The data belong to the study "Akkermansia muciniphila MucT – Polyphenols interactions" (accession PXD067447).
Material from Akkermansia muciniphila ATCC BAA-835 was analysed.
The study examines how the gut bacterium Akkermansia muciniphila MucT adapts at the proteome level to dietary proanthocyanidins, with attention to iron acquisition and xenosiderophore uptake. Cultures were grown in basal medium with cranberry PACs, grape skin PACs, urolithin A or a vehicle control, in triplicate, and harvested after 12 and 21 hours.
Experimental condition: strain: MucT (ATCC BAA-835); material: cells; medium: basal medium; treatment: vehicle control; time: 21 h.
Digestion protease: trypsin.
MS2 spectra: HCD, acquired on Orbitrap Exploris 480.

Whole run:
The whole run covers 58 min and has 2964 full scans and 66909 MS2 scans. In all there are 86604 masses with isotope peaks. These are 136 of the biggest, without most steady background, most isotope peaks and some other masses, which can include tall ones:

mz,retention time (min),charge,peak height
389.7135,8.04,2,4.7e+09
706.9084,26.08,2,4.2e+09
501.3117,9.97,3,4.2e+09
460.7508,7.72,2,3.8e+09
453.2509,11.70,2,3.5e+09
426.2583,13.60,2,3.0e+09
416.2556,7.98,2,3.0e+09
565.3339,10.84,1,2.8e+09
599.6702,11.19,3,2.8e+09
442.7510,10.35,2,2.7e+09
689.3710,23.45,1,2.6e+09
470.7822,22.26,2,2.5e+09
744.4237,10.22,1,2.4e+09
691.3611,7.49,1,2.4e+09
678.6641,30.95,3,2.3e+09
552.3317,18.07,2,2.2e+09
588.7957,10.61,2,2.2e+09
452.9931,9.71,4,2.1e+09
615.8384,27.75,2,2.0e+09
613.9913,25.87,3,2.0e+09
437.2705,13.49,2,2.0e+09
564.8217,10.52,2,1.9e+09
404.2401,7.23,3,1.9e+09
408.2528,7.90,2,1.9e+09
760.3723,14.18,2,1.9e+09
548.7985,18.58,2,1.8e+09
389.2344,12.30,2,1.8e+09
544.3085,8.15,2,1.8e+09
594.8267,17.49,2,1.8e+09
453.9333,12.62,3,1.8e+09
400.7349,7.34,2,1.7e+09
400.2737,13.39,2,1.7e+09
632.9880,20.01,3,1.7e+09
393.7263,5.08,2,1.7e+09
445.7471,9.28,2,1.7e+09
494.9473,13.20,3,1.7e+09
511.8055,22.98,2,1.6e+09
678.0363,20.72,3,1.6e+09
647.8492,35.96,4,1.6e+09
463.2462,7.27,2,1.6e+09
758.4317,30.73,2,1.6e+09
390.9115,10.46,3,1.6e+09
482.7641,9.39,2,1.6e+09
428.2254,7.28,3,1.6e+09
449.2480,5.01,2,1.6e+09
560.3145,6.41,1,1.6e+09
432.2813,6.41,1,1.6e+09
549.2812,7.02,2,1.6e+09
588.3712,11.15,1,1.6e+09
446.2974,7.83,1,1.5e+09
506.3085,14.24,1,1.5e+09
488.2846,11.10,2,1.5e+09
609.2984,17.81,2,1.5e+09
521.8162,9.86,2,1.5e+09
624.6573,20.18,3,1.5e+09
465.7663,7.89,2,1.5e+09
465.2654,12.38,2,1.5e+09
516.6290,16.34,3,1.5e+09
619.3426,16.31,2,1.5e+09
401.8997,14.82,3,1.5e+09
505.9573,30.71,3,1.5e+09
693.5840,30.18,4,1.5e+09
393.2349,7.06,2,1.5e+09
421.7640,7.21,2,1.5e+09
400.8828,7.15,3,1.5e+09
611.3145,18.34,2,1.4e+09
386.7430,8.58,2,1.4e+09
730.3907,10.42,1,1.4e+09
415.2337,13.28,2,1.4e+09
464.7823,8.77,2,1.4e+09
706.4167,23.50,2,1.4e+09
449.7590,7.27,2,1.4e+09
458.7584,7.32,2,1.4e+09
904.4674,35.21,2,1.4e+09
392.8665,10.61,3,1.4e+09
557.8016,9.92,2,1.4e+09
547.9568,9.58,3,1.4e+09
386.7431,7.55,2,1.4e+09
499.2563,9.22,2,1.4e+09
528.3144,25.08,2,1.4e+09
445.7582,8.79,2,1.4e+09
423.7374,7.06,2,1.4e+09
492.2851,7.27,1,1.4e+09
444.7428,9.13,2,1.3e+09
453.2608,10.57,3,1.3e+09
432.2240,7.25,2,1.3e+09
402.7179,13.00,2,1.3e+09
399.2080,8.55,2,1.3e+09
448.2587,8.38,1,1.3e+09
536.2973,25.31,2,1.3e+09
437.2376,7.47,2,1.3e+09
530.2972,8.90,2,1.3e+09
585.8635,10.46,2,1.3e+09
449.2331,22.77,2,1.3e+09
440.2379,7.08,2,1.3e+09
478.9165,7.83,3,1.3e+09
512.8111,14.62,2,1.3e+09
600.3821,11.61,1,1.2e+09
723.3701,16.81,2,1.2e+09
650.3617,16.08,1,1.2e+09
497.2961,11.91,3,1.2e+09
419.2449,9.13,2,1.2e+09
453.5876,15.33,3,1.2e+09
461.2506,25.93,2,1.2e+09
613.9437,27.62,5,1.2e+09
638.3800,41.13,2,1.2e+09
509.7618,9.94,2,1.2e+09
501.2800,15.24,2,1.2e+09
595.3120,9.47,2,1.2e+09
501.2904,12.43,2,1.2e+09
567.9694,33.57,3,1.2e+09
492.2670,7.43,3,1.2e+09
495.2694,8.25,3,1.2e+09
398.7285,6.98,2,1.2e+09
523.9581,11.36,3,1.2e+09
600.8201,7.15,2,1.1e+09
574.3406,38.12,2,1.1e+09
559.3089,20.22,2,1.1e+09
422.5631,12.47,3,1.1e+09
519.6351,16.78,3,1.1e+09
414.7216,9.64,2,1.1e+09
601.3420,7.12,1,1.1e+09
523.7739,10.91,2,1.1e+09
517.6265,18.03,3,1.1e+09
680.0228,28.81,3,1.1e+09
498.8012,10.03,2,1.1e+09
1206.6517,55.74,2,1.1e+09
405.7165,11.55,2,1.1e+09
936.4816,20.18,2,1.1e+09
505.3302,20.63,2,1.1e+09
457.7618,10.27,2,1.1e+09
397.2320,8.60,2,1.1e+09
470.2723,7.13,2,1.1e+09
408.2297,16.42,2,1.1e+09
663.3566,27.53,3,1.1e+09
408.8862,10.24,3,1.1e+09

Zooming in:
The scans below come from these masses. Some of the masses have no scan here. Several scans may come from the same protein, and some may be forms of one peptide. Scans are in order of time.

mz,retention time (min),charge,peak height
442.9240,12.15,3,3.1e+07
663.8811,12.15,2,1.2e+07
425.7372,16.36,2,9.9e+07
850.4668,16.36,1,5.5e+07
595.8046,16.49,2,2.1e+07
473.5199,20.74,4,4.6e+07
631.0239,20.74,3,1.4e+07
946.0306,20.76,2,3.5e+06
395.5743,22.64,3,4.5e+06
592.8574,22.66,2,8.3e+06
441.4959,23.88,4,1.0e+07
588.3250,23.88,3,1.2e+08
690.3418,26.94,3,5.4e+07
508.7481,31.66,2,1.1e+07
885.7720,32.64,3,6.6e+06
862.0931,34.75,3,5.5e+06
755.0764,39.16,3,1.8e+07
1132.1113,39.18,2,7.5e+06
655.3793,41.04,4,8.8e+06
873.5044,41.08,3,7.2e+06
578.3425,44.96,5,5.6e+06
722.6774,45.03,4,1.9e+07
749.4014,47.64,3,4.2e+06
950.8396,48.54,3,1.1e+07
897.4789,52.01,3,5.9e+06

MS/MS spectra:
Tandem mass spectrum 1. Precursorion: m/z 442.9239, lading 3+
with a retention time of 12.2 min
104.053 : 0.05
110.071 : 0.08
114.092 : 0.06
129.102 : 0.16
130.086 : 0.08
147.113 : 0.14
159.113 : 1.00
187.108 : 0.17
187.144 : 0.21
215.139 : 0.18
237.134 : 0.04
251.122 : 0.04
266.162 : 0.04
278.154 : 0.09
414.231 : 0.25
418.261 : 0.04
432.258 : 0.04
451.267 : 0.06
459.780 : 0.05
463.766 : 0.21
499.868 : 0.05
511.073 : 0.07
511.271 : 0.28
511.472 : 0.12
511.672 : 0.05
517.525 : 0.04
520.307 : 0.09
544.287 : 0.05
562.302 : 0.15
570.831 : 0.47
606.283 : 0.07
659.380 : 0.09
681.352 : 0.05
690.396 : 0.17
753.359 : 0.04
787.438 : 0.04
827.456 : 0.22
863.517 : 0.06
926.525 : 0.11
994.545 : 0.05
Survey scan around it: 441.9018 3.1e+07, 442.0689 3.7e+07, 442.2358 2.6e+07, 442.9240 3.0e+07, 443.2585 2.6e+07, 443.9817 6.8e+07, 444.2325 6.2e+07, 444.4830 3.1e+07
Labelled peaks:
| m/z | ion |
|---|---|
| 147.113 | y1 +K |
| 278.154 | y2 +M |
| 562.302 | y5 +GNI |
| 690.396 | y6 +K |
| 827.456 | y7 +H |
| 414.231 | y7^2+ |
| 926.525 | y8 +V |
| 463.766 | y8^2+ |
| 520.307 | y9^2+ +L |
| 570.831 | y10^2+ +T |
| 187.108 | b2 +SV |
| 129.102 | y1-18 |
| 130.086 | y1-17 |
| 159.113 | a2 |
| 187.144 | internal TL-28 |
| 215.139 | internal TL |
| 237.134 | internal VH |
| 266.162 | internal HK |
| 451.267 | internal TLVH |
| 104.053 | M immonium |
| 110.071 | H immonium |
Putative peptide: SVTLVHKGNIMK - 0.99
Source protein: Isocitrate dehydrogenase [NADP] (Amuc_1880, B2UN83)

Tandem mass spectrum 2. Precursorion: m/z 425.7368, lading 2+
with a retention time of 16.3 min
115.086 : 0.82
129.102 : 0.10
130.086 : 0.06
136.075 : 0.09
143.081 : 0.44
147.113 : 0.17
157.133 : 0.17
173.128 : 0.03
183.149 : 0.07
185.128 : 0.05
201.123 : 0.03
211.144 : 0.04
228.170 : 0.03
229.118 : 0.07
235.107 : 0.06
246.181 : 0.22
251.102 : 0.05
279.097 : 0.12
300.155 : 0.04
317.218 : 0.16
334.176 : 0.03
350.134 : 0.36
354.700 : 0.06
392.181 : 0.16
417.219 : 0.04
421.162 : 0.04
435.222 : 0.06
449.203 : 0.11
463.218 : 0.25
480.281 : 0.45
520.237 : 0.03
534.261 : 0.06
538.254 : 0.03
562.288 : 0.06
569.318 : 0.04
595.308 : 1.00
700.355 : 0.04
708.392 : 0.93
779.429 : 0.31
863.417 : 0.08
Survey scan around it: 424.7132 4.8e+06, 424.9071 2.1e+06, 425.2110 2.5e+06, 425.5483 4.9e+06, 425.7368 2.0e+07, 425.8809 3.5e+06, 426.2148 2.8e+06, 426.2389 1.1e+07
Labelled peaks:
| m/z | ion |
|---|---|
| 147.113 | y1 +K |
| 246.181 | y2 +V |
| 317.218 | y3 +A |
| 480.281 | y4 +Y |
| 595.308 | y5 +D |
| 708.392 | y6 +I |
| 354.700 | y6^2+ |
| 779.429 | y7 +A |
| 143.081 | b2 +AA |
| 534.261 | b5 +IDY |
| 129.102 | y1-18 |
| 130.086 | y1-17 |
| 115.086 | a2 |
| 228.170 | a3 |
| 417.219 | prec-17^2+ |
| 157.133 | internal AI-28 |
| 185.128 | internal AI |
| 201.123 | internal ID-28 |
| 229.118 | internal ID |
| 235.107 | internal YA |
| 251.102 | internal DY-28 |
| 279.097 | internal DY |
| 300.155 | internal AID |
| 334.176 | internal YAV |
| 350.134 | internal DYA |
| 392.181 | internal IDY |
| 449.203 | internal DYAV |
| 463.218 | internal AIDY |
| 136.075 | Y immonium |
Putative peptide: AAIDYAVK - 0.99
Source protein: Isocitrate dehydrogenase [NADP] (Amuc_1880, B2UN83)

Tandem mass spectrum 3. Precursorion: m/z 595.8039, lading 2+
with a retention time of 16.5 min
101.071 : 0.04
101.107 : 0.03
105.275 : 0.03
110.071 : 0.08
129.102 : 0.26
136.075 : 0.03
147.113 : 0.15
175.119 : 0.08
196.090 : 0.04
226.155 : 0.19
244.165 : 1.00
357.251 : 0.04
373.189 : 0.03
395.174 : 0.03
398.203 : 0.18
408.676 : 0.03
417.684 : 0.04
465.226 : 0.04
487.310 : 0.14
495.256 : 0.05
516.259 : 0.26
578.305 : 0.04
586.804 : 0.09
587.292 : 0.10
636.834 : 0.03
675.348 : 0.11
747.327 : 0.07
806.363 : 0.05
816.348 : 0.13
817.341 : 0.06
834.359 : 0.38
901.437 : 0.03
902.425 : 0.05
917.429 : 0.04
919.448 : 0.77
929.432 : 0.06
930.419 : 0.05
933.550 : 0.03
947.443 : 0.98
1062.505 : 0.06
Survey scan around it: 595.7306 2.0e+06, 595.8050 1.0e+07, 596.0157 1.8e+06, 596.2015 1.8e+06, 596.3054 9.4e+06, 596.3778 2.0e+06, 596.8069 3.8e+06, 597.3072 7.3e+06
Labelled peaks:
| m/z | ion |
|---|---|
| 147.113 | y1 +K |
| 244.165 | y2 +P |
| 357.251 | y3 +L |
| 675.348 | y6 +C[Propionamide]GS |
| 516.259 | b4 |
| 747.327 | b6 +C[Propionamide]G |
| 834.359 | b7 +S |
| 417.684 | b7^2+ |
| 947.443 | b8 +L |
| 129.102 | y1-18 |
| 226.155 | y2-18 |
| 816.348 | b7-18 |
| 408.676 | b7-18^2+ |
| 929.432 | b8-18 |
| 930.419 | b8-17 |
| 806.363 | a7 |
| 919.448 | a8 |
| 586.804 | prec-18^2+ |
| 587.292 | prec-17^2+ |
| 101.107 | K immonium |
Putative peptide: RLMDC[Propionamide]GSLPK - 0.75; or other - 0.25
Source protein: LysM domain-containing protein (Amuc_0977, B2UQS4), if the peptide is right

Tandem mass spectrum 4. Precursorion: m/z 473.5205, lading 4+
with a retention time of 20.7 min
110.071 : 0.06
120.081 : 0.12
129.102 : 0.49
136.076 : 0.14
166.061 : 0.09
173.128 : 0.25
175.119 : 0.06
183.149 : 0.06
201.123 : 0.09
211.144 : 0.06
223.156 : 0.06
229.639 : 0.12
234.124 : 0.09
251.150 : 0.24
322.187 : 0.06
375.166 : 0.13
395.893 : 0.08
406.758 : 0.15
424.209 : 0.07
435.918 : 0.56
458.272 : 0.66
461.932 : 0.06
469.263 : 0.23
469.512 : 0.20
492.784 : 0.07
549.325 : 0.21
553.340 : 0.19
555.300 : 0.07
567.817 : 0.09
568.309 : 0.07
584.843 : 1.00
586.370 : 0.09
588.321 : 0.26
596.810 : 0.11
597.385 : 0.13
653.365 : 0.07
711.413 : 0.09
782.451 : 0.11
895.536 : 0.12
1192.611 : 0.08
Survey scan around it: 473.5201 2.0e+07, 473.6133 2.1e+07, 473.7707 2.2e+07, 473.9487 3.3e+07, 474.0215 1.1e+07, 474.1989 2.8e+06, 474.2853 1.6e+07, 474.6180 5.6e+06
Labelled peaks:
| m/z | ion |
|---|---|
| 175.119 | y1 +R |
| 458.272 | y4 +PVS |
| 229.639 | y4^2+ |
| 586.370 | y5 +K |
| 567.817 | y11^2+ |
| 555.300 | y15^3+ |
| 588.321 | y16^3+ +V |
| 1192.611 | b11 |
| 596.810 | b11^2+ |
| 211.144 | b2-17 |
| 469.263 | prec-17^4+ |
| 120.081 | F immonium |
| 469.512 | prec-17^4+ iso1 |
Putative peptide: KVRFPESSGFGIKPVSR - 0.99
Source protein: Isocitrate dehydrogenase [NADP] (Amuc_1880, B2UN83)

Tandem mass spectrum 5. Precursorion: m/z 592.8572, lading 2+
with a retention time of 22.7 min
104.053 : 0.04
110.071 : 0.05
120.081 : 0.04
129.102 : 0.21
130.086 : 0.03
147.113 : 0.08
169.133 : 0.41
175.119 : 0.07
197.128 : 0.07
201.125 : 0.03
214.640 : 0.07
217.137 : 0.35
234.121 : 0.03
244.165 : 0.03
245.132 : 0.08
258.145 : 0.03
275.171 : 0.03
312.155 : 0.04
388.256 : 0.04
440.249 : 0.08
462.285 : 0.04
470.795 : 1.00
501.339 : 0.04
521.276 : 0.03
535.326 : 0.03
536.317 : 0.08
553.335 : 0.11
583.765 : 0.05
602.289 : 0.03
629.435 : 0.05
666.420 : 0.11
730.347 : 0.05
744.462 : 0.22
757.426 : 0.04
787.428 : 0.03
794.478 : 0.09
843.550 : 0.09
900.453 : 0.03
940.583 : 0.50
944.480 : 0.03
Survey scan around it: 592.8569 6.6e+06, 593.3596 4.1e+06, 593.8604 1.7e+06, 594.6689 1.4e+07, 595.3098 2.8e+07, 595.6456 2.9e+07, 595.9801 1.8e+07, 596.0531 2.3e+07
Labelled peaks:
| m/z | ion |
|---|---|
| 147.113 | y1 +K |
| 275.171 | y2 +Q |
| 388.256 | y3 +I |
| 501.339 | y4 +I |
| 629.435 | y5 +K |
| 744.462 | y6 +D |
| 940.583 | y8 +PV |
| 470.795 | y8^2+ |
| 536.317 | y9^2+ +M |
| 245.132 | b2 +LM |
| 129.102 | y1-18 |
| 130.086 | y1-17 |
| 258.145 | y2-17 |
| 462.285 | y8-17^2+ |
| 217.137 | a2 |
| 169.133 | internal PV-28 |
| 197.128 | internal PV |
| 312.155 | internal PVD |
| 440.249 | internal PVDK |
| 553.335 | internal PVDKI |
| 666.420 | internal PVDKII |
| 104.053 | M immonium |
Putative peptide: LMPVDKIIQK - 0.99
Source protein: Phosphopantothenoylcysteine decarboxylase (Amuc_0463, B2UNI9)

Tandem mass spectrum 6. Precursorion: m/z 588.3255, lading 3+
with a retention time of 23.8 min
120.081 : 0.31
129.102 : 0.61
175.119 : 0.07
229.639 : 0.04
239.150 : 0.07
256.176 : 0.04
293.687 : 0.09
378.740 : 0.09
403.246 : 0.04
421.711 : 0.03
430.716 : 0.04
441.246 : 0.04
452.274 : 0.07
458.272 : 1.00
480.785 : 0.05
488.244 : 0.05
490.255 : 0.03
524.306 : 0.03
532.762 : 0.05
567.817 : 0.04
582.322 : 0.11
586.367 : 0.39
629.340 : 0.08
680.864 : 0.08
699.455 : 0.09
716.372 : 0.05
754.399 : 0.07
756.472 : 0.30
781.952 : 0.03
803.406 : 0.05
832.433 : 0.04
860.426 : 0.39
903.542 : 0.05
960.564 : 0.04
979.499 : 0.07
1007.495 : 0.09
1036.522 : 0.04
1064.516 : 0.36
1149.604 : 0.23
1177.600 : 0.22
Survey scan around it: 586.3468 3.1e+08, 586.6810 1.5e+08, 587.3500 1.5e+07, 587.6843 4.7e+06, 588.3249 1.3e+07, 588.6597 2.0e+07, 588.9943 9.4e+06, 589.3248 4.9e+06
Relative to scan 4, this peptide measures about 128.10 Da lighter. Recurring here: that scan's y1, y4, y4^2+, y5 and y11^2+. Moved by the same mass, divided by the ion's charge: scan 4's b11 to 1064.516 (b10 here), b11^2+ to 532.762 (b10^2+ here).
Labelled peaks:
| m/z | ion |
|---|---|
| 175.119 | y1 +R |
| 458.272 | y4 +PVS |
| 229.639 | y4^2+ |
| 586.367 | y5 +K |
| 293.687 | y5^2+ |
| 699.455 | y6 +I |
| 756.472 | y7 +G |
| 378.740 | y7^2+ |
| 903.542 | y8 +F |
| 452.274 | y8^2+ |
| 960.564 | y9 +G |
| 480.785 | y9^2+ |
| 524.306 | y10^2+ +S |
| 567.817 | y11^2+ +S |
| 680.864 | y13^2+ +PE |
| 754.399 | y14^2+ +F |
| 256.176 | b2 +VR |
| 403.246 | b3 +F |
| 629.340 | b5 +PE |
| 716.372 | b6 +S |
| 803.406 | b7 +S |
| 860.426 | b8 +G |
| 430.716 | b8^2+ |
| 1007.495 | b9 +F |
| 1064.516 | b10 +G |
| 532.762 | b10^2+ |
| 1177.600 | b11 +I |
| 441.246 | y4-17 |
| 239.150 | b2-17 |
| 120.081 | b2-17^2+ |
| 421.711 | b8-18^2+ |
| 832.433 | a8 |
| 979.499 | a9 |
| 1036.522 | a10 |
| 1149.604 | a11 |
| 582.322 | prec-18^3+ |
Putative peptide: VRFPESSGFGIKPVSR - 0.99
Source protein: Isocitrate dehydrogenase [NADP] (Amuc_1880, B2UN83)

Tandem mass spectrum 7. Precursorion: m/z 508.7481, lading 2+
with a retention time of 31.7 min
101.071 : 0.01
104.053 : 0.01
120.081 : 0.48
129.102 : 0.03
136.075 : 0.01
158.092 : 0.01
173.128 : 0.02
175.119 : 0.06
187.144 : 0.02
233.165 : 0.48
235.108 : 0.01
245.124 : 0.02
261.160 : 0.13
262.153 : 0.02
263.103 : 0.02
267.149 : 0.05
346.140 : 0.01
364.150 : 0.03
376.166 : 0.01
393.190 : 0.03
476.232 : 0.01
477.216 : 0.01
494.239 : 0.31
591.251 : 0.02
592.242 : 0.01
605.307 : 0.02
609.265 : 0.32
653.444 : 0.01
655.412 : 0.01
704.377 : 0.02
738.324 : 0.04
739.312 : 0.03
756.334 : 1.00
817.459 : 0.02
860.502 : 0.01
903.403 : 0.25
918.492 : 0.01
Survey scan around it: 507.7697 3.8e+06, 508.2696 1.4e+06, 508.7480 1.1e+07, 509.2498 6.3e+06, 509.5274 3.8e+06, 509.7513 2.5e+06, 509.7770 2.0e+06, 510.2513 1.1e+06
Labelled peaks:
| m/z | ion |
|---|---|
| 175.119 | y1 +R |
| 262.153 | y2 +S |
| 393.190 | y3 +M |
| 494.239 | y4 +T |
| 609.265 | y5 +D |
| 756.334 | y6 +F |
| 903.403 | y7 +F |
| 261.160 | b2 +LF |
| 158.092 | y1-17 |
| 245.124 | y2-17 |
| 376.166 | y3-17 |
| 476.232 | y4-18 |
| 477.216 | y4-17 |
| 591.251 | y5-18 |
| 592.242 | y5-17 |
| 738.324 | y6-18 |
| 739.312 | y6-17 |
| 233.165 | a2 |
| 235.108 | internal FD-28 |
| 263.103 | internal FD |
| 346.140 | internal FDT-18 |
| 364.150 | internal FDT |
| 104.053 | M immonium |
| 120.081 | F immonium |
Putative peptide: LFFDTMSR - 0.99
Source protein: Isocitrate dehydrogenase [NADP] (Amuc_1880, B2UN83)

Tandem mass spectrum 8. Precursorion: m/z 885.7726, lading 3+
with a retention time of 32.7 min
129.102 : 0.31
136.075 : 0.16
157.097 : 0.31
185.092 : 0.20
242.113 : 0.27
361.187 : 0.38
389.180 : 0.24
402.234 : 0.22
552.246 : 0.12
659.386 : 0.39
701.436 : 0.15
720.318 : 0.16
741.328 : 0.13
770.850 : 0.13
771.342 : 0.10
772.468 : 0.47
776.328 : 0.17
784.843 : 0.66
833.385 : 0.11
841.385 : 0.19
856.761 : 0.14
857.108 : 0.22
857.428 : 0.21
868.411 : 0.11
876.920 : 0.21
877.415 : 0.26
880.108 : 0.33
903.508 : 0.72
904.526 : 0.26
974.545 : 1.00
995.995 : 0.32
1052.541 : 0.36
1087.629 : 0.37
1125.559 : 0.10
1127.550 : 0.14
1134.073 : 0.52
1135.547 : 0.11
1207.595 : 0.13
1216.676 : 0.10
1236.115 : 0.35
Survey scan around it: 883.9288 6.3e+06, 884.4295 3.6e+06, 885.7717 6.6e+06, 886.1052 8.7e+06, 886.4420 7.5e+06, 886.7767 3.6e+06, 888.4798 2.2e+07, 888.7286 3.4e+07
Labelled peaks:
| m/z | ion |
|---|---|
| 402.234 | y4 |
| 659.386 | y6 +TR |
| 772.468 | y7 +L |
| 903.508 | y8 +M |
| 974.545 | y9 +A |
| 1087.629 | y10 +L |
| 1216.676 | y11 +E |
| 995.995 | y17^2+ |
| 1052.541 | y18^2+ +L |
| 1134.073 | y19^2+ +Y |
| 1207.595 | y20^2+ +F |
| 1236.115 | y21^2+ +G |
| 856.761 | y22^3+ +P |
| 185.092 | b2 +SP |
| 242.113 | b3 +G |
| 389.180 | b4 +F |
| 552.246 | b5 +Y |
| 720.318 | b12^2+ |
| 784.843 | b13^2+ +E |
| 841.385 | b14^2+ +L |
| 1127.550 | b19^2+ |
| 129.102 | y1-18 |
| 1125.559 | y19-17^2+ |
| 776.328 | b13-17^2+ |
| 157.097 | a2 |
| 361.187 | a4 |
| 880.108 | prec-17^3+ |
| 136.075 | Y immonium |
Putative peptide: SPGFYLSRQDC[Propionamide]NELAMLTRPGTK - 0.65; or other - 0.35
Source protein: LysM domain-containing protein (Amuc_0977, B2UQS4), if the peptide is right

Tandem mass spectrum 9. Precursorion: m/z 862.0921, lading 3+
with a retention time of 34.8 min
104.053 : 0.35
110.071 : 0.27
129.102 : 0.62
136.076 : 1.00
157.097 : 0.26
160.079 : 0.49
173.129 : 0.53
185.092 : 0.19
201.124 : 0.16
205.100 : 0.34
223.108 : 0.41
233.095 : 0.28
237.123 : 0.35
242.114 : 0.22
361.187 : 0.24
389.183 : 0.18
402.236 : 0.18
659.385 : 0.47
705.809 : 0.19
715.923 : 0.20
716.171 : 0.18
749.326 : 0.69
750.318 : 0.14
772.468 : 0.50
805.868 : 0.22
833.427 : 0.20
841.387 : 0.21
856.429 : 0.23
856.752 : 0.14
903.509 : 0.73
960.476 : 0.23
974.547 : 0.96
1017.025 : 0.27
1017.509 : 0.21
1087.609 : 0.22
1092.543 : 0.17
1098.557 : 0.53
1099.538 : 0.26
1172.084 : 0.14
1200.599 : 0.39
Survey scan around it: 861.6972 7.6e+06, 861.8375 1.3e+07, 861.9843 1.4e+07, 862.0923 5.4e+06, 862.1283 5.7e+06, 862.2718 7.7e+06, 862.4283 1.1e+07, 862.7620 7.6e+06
Labelled peaks:
| m/z | ion |
|---|---|
| 402.236 | y4 |
| 659.385 | y6 +TR |
| 772.468 | y7 +L |
| 903.509 | y8 +M |
| 974.547 | y9 +A |
| 960.476 | y17^2+ |
| 1017.025 | y18^2+ +L |
| 1098.557 | y19^2+ +Y |
| 1172.084 | y20^2+ +F |
| 1200.599 | y21^2+ +G |
| 185.092 | b2 +SP |
| 242.114 | b3 +G |
| 389.183 | b4 +F |
| 749.326 | b13^2+ |
| 805.868 | b14^2+ +L |
| 841.387 | b15^2+ +A |
| 129.102 | y1-18 |
| 157.097 | a2 |
| 361.187 | a4 |
| 173.129 | internal LS-28 |
| 201.124 | internal LS |
| 104.053 | M immonium |
| 136.076 | Y immonium |
Putative peptide: SPGFYLSRQDCNELAMLTRPGTK - 0.99
Source protein: LysM domain-containing protein (Amuc_0977, B2UQS4)

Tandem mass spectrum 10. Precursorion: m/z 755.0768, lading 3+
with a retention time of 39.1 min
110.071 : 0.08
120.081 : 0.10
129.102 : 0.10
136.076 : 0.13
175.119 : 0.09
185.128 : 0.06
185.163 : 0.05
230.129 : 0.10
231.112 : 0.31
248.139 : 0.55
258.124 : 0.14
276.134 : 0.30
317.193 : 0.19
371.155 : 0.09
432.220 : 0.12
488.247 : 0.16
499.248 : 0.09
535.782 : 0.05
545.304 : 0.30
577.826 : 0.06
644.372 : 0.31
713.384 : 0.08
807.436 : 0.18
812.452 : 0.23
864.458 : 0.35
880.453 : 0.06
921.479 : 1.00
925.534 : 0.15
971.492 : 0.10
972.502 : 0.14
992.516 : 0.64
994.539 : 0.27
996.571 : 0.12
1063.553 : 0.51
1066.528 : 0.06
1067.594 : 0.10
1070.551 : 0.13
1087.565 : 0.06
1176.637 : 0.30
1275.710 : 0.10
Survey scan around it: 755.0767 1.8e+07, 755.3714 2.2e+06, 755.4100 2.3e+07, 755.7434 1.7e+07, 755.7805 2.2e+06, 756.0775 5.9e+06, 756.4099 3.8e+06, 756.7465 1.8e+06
Labelled peaks:
| m/z | ion |
|---|---|
| 175.119 | y1 +R |
| 317.193 | y3 +AA |
| 432.220 | y4 +D |
| 545.304 | y5 +I |
| 644.372 | y6 +V |
| 807.436 | y7 +Y |
| 864.458 | y8 +G |
| 921.479 | y9 +G |
| 992.516 | y10 +A |
| 1063.553 | y11 +A |
| 1176.637 | y12 +L |
| 1275.710 | y13 +V |
| 994.539 | y20^2+ |
| 276.134 | b2 +QF |
| 488.247 | y10-17^2+ |
| 258.124 | b2-18 |
| 971.492 | b9-17 |
| 1070.551 | b10-17 |
| 535.782 | b10-17^2+ |
| 248.139 | a2 |
| 185.128 | internal LA |
| 371.155 | internal PSAD |
| 499.248 | internal PSADK |
| 120.081 | F immonium |
| 136.076 | Y immonium |
Putative peptide: QFPSADKTLVLAAGGYVIDAAR - 0.99
Source protein: LysM domain-containing protein (Amuc_0977, B2UQS4)

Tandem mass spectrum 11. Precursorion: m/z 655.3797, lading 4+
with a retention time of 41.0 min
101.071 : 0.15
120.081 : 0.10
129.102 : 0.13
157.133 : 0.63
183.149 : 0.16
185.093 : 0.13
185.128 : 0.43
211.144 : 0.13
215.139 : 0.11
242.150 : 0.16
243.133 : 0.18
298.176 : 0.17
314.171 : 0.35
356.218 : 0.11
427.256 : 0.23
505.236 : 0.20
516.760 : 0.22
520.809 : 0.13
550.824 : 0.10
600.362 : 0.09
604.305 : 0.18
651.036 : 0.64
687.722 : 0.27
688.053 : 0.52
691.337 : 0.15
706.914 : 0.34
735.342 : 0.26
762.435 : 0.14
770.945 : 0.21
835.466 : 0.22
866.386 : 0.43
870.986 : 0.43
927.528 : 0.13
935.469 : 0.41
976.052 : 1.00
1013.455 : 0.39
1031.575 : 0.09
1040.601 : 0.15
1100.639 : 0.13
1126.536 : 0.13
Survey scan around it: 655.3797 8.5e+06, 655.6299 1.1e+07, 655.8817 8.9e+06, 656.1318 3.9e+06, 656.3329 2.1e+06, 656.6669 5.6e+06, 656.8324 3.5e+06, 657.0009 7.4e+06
Labelled peaks:
| m/z | ion |
|---|---|
| 1100.639 | y10 |
| 550.824 | y10^2+ |
| 600.362 | y11^2+ +V |
| 706.914 | y14^2+ +GGV |
| 770.945 | y15^2+ +Q |
| 835.466 | y16^2+ +E |
| 870.986 | y17^2+ +A |
| 927.528 | y18^2+ +L |
| 976.052 | y19^2+ +P |
| 651.036 | y19^3+ |
| 185.128 | b2 +AL |
| 314.171 | b3 +E |
| 427.256 | b4 +L |
| 762.435 | y15-17^2+ |
| 1031.575 | y20-17^2+ |
| 157.133 | a2 |
| 183.149 | internal PL-28 |
| 211.144 | internal PL |
| 215.139 | internal LE-28 |
| 242.150 | internal LQ |
| 243.133 | internal LE |
| 356.218 | internal LEL |
| 101.071 | Q immonium |
Putative peptide: ALELLQPLAEQGGVVGKEAKELIGR - 0.90
Source protein: LysM domain-containing protein (Amuc_0977, B2UQS4)

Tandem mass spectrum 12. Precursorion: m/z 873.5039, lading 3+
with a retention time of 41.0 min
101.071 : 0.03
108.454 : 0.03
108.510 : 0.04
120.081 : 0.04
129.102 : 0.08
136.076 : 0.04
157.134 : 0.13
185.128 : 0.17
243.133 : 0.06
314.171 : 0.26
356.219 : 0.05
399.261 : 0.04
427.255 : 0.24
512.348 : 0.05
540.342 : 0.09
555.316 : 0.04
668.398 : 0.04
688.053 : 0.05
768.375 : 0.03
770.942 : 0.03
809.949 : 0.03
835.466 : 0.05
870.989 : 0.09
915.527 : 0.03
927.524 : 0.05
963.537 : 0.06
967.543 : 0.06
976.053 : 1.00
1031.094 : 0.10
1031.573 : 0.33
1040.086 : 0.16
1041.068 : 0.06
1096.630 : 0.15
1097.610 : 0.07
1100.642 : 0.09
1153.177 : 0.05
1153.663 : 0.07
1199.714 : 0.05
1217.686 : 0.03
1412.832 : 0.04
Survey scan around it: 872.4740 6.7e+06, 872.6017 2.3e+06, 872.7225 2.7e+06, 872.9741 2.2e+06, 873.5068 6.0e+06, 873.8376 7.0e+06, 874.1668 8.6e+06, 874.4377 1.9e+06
The same neutral mass as scan 11, in a different charge state and at about the same time. Shared peaks include scan 11's b3, b4, y10, y15^2+, y16^2+, y17^2+, y18^2+ and y19^2+.
Labelled peaks:
| m/z | ion |
|---|---|
| 915.527 | y8 |
| 1100.642 | y10 +GK |
| 1199.714 | y11 +V |
| 1412.832 | y14 +GGV |
| 770.942 | y15^2+ +Q |
| 835.466 | y16^2+ +E |
| 870.989 | y17^2+ +A |
| 927.524 | y18^2+ +L |
| 976.053 | y19^2+ +P |
| 1040.086 | y20^2+ +Q |
| 1096.630 | y21^2+ +L |
| 1153.177 | y22^2+ +L |
| 1217.686 | y23^2+ +E |
| 185.128 | b2 +AL |
| 314.171 | b3 +E |
| 427.255 | b4 +L |
| 540.342 | b5 +L |
| 668.398 | b6 +Q |
| 967.543 | y19-17^2+ |
| 1031.573 | y20-17^2+ |
| 157.134 | a2 |
| 399.261 | a4 |
| 512.348 | a5 |
| 243.133 | internal LE |
| 356.219 | internal LEL |
| 101.071 | Q immonium |
Putative peptide: ALELLQPLAEQGGVVGKEAKELIGR - 0.99
Source protein: LysM domain-containing protein (Amuc_0977, B2UQS4)

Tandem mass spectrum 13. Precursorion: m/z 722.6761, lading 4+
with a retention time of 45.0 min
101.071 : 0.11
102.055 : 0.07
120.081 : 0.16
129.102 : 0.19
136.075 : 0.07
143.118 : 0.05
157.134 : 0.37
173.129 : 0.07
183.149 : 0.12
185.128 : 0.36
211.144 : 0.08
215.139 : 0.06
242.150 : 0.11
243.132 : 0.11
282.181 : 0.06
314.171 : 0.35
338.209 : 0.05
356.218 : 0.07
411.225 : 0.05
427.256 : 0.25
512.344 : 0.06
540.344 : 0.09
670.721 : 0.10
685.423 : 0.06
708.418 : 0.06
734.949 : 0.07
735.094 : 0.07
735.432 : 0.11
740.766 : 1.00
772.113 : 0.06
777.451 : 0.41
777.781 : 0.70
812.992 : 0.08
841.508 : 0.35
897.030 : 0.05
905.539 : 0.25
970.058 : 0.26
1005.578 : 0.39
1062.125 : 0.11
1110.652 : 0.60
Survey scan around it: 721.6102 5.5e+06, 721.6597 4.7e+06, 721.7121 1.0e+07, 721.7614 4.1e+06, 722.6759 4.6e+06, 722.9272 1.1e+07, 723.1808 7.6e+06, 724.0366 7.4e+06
Against scan 12, the neutral mass is about 269.19 Da heavier. Shared peaks include scan 12's b2, b3, b4 and b5. Shifted by that mass, divided by the ion's charge: that scan's y15^2+ to 905.539 (y17^2+ here), y16^2+ to 970.058 (y18^2+ here), y17^2+ to 1005.578 (y19^2+ here), y18^2+ to 1062.125 (y20^2+ here), y19^2+ to 1110.652 (y21^2+ here).
Labelled peaks:
| m/z | ion |
|---|---|
| 685.423 | y12^2+ |
| 734.949 | y13^2+ +V |
| 812.992 | y15^2+ +GV |
| 841.508 | y16^2+ +G |
| 905.539 | y17^2+ +Q |
| 970.058 | y18^2+ +E |
| 1005.578 | y19^2+ +A |
| 670.721 | y19^3+ |
| 1062.125 | y20^2+ +L |
| 708.418 | y20^3+ |
| 1110.652 | y21^2+ +P |
| 740.766 | y21^3+ |
| 185.128 | b2 +AL |
| 314.171 | b3 +E |
| 427.256 | b4 +L |
| 540.344 | b5 +L |
| 897.030 | y17-17^2+ |
| 157.134 | a2 |
| 512.344 | a5 |
| 183.149 | internal PL-28 |
| 211.144 | internal PL |
| 215.139 | internal LE-28 |
| 242.150 | internal LQ |
| 243.132 | internal LE |
| 282.181 | internal PLA |
| 338.209 | internal LEL-18 |
| 356.218 | internal LEL |
| 411.225 | internal PLAE |
| 101.071 | Q immonium |
| 102.055 | E immonium |
Putative peptide: ALELLQPLAEQGGVVGKEAKELIGRLR - 0.99
Source protein: LysM domain-containing protein (Amuc_0977, B2UQS4)

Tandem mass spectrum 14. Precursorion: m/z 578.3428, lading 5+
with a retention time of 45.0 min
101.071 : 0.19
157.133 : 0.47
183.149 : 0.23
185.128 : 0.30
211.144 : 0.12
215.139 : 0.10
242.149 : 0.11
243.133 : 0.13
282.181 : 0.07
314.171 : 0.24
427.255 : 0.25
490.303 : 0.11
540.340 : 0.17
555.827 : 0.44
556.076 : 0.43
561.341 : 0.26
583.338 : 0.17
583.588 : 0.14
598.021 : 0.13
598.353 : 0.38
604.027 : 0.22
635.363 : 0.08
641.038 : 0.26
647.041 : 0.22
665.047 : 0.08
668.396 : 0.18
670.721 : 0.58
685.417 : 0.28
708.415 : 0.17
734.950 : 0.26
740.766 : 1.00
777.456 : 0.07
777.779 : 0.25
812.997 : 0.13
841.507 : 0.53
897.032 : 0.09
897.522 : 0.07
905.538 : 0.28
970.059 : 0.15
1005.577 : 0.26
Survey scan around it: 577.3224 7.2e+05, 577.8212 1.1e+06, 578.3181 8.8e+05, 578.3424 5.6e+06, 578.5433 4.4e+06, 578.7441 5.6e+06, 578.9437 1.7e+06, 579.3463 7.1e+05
Same neutral mass as scan 13, in a different charge state and at about the same time. Shared peaks include that scan's y15^2+, y16^2+, y17^2+, y18^2+, y19^2+, y19^3+, y20^3+ and y21^3+.
Labelled peaks:
| m/z | ion |
|---|---|
| 685.417 | y12^2+ |
| 734.950 | y13^2+ +V |
| 490.303 | y13^3+ |
| 812.997 | y15^2+ +GV |
| 841.507 | y16^2+ +G |
| 561.341 | y16^3+ |
| 905.538 | y17^2+ +Q |
| 604.027 | y17^3+ |
| 970.059 | y18^2+ +E |
| 647.041 | y18^3+ |
| 1005.577 | y19^2+ +A |
| 670.721 | y19^3+ |
| 708.415 | y20^3+ +L |
| 740.766 | y21^3+ +P |
| 185.128 | b2 +AL |
| 314.171 | b3 +E |
| 427.255 | b4 +L |
| 540.340 | b5 +L |
| 668.396 | b6 +Q |
| 897.032 | y17-17^2+ |
| 157.133 | a2 |
| 183.149 | internal PL-28 |
| 211.144 | internal PL |
| 215.139 | internal LE-28 |
| 242.149 | internal LQ |
| 243.133 | internal LE |
| 282.181 | internal PLA |
| 101.071 | Q immonium |
Putative peptide: ALELLQPLAEQGGVVGKEAKELIGRLR - 0.99
Source protein: LysM domain-containing protein (Amuc_0977, B2UQS4)

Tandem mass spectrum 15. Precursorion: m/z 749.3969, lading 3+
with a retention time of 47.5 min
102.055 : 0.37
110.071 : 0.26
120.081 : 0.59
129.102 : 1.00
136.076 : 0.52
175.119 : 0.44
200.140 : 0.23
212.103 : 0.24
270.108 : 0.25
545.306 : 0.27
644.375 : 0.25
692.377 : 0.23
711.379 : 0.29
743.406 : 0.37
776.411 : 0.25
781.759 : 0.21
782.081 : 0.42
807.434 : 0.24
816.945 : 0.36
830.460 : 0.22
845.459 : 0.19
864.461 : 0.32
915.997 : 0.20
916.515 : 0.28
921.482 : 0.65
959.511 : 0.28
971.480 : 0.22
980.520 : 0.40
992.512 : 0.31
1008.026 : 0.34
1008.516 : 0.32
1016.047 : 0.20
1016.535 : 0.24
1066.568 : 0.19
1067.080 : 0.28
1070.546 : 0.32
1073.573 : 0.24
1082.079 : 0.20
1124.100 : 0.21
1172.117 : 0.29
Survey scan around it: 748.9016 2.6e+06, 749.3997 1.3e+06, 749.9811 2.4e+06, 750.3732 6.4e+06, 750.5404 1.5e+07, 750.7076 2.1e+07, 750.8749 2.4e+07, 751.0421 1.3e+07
Against scan 10, the neutral mass is about 17.04 Da lighter. The peaks in common include that scan's y1, y5, y6, y7, y8, y9 and y10.
Labelled peaks:
| m/z | ion |
|---|---|
| 175.119 | y1 +R |
| 545.306 | y5 |
| 644.375 | y6 +V |
| 807.434 | y7 +Y |
| 864.461 | y8 +G |
| 921.482 | y9 +G |
| 992.512 | y10 +A |
| 971.480 | b9 |
| 1070.546 | b10 +V |
| 711.379 | b15-18^2+ |
| 743.406 | prec-18^3+ |
| 120.081 | F immonium |
| 136.076 | Y immonium |
Putative peptide: [Gln->pyro-Glu]-QFPSADKTLVLAAGGYVIDAAR - 0.90
Source protein: LysM domain-containing protein (Amuc_0977, B2UQS4)

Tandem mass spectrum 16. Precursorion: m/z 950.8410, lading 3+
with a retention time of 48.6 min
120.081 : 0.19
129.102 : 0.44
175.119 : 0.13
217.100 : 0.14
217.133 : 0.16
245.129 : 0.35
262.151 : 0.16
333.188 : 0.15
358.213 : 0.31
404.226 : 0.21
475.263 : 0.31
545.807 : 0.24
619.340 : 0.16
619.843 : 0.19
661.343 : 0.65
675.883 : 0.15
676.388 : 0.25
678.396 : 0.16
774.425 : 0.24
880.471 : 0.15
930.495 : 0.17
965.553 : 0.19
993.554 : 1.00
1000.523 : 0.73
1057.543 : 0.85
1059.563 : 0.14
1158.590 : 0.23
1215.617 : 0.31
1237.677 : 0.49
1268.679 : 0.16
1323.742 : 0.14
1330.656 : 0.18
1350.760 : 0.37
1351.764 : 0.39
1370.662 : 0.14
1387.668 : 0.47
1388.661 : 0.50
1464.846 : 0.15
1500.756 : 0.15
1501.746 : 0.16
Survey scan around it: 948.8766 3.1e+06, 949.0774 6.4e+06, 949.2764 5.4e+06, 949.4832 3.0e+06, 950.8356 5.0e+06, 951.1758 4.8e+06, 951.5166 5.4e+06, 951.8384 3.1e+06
Labelled peaks:
| m/z | ion |
|---|---|
| 175.119 | y1 +R |
| 262.151 | y2 +S |
| 333.188 | y3 +A |
| 404.226 | y4 +A |
| 475.263 | y5 +A |
| 661.343 | y6 +W |
| 774.425 | y7 +I |
| 1000.523 | y9 +PE |
| 1057.543 | y10 +G |
| 1158.590 | y11 +T |
| 1215.617 | y12 +G |
| 1387.668 | y14 +GD |
| 1500.756 | y15 +I |
| 217.100 | b2 +LC |
| 880.471 | b8 |
| 993.554 | b9 +I |
| 545.807 | b10^2+ +P |
| 1237.677 | b11 +F |
| 619.340 | b11^2+ |
| 1350.760 | b12 +I |
| 675.883 | b12^2+ |
| 217.133 | internal PF-28 |
| 245.129 | internal PF |
| 358.213 | internal IPF |
| 678.396 | internal PDRPVI |
| 120.081 | F immonium |
| 619.843 | b11^2+ iso1 |
| 1351.764 | b12 iso1 |
| 1388.661 | y14 iso1 |
Putative peptide: LCVPDRPVIPFIIGDGTGPEIWAAASR - 0.99
Source protein: Isocitrate dehydrogenase [NADP] (Amuc_1880, B2UN83)

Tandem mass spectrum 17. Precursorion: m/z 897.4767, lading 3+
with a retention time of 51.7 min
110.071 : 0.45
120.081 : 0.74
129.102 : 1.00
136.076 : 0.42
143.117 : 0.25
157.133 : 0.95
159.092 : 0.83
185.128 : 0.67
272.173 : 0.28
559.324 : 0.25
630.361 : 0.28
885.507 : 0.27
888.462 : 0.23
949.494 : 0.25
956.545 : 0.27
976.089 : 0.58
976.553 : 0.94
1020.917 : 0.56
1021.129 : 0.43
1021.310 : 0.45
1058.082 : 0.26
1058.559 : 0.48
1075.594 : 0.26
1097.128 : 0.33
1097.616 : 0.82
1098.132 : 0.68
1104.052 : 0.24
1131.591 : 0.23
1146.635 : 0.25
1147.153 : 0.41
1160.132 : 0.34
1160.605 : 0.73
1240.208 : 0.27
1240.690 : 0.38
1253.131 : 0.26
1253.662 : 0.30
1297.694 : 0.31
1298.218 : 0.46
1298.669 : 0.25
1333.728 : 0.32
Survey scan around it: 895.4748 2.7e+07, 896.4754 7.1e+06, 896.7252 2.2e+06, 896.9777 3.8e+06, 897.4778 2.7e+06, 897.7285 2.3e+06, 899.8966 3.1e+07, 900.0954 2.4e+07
Labelled peaks: nothing assigned
Putative peptide: unknown

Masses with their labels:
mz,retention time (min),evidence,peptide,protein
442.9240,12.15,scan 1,SVTLVHKGNIMK,Isocitrate dehydrogenase [NADP] (B2UN83)
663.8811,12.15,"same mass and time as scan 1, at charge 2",SVTLVHKGNIMK,Isocitrate dehydrogenase [NADP] (B2UN83)
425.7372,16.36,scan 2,AAIDYAVK,Isocitrate dehydrogenase [NADP] (B2UN83)
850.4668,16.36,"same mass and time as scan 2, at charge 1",AAIDYAVK,Isocitrate dehydrogenase [NADP] (B2UN83)
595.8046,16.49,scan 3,RLMDC[Propionamide]GSLPK (uncertain),"LysM domain-containing protein (B2UQS4), if the peptide is right"
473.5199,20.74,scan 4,KVRFPESSGFGIKPVSR,Isocitrate dehydrogenase [NADP] (B2UN83)
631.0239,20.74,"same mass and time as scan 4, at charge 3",KVRFPESSGFGIKPVSR,Isocitrate dehydrogenase [NADP] (B2UN83)
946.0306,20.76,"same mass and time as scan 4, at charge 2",KVRFPESSGFGIKPVSR,Isocitrate dehydrogenase [NADP] (B2UN83)
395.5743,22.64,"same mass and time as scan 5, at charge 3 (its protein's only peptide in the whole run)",LMPVDKIIQK,Phosphopantothenoylcysteine decarboxylase (B2UNI9) (rests on one peptide)
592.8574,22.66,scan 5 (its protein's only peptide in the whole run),LMPVDKIIQK,Phosphopantothenoylcysteine decarboxylase (B2UNI9) (rests on one peptide)
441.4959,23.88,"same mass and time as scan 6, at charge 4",VRFPESSGFGIKPVSR,Isocitrate dehydrogenase [NADP] (B2UN83)
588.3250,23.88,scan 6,VRFPESSGFGIKPVSR,Isocitrate dehydrogenase [NADP] (B2UN83)
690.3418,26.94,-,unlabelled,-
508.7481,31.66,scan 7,LFFDTMSR,Isocitrate dehydrogenase [NADP] (B2UN83)
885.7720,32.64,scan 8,SPGFYLSRQDC[Propionamide]NELAMLTRPGTK (uncertain),"LysM domain-containing protein (B2UQS4), if the peptide is right"
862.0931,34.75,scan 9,SPGFYLSRQDCNELAMLTRPGTK,LysM domain-containing protein (B2UQS4)
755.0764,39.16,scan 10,QFPSADKTLVLAAGGYVIDAAR,LysM domain-containing protein (B2UQS4)
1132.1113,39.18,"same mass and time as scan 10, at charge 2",QFPSADKTLVLAAGGYVIDAAR,LysM domain-containing protein (B2UQS4)
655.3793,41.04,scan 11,ALELLQPLAEQGGVVGKEAKELIGR,LysM domain-containing protein (B2UQS4)
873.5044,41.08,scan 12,ALELLQPLAEQGGVVGKEAKELIGR,LysM domain-containing protein (B2UQS4)
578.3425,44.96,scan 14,ALELLQPLAEQGGVVGKEAKELIGRLR,LysM domain-containing protein (B2UQS4)
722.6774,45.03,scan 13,ALELLQPLAEQGGVVGKEAKELIGRLR,LysM domain-containing protein (B2UQS4)
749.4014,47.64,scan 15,[Gln->pyro-Glu]-QFPSADKTLVLAAGGYVIDAAR,LysM domain-containing protein (B2UQS4)
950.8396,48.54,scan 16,LCVPDRPVIPFIIGDGTGPEIWAAASR,Isocitrate dehydrogenase [NADP] (B2UN83)
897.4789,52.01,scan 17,unlabelled,-

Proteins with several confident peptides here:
- Scans 1, 2, 4, 6, 7 and 16: 6 peptides of Isocitrate dehydrogenase [NADP] (Amuc_1880, B2UN83). These scans cover residues 22-48, 173-180, 188-204, 213-220 and 225-236 of its 415 residues.
- Scans 9, 10, 11, 12, 13, 14 and 15: 4 peptides of LysM domain-containing protein (Amuc_0977, B2UQS4). These scans cover residues 42-68, 183-204 and 209-231 of its 242 residues. Scans 3 and 8 may belong here too.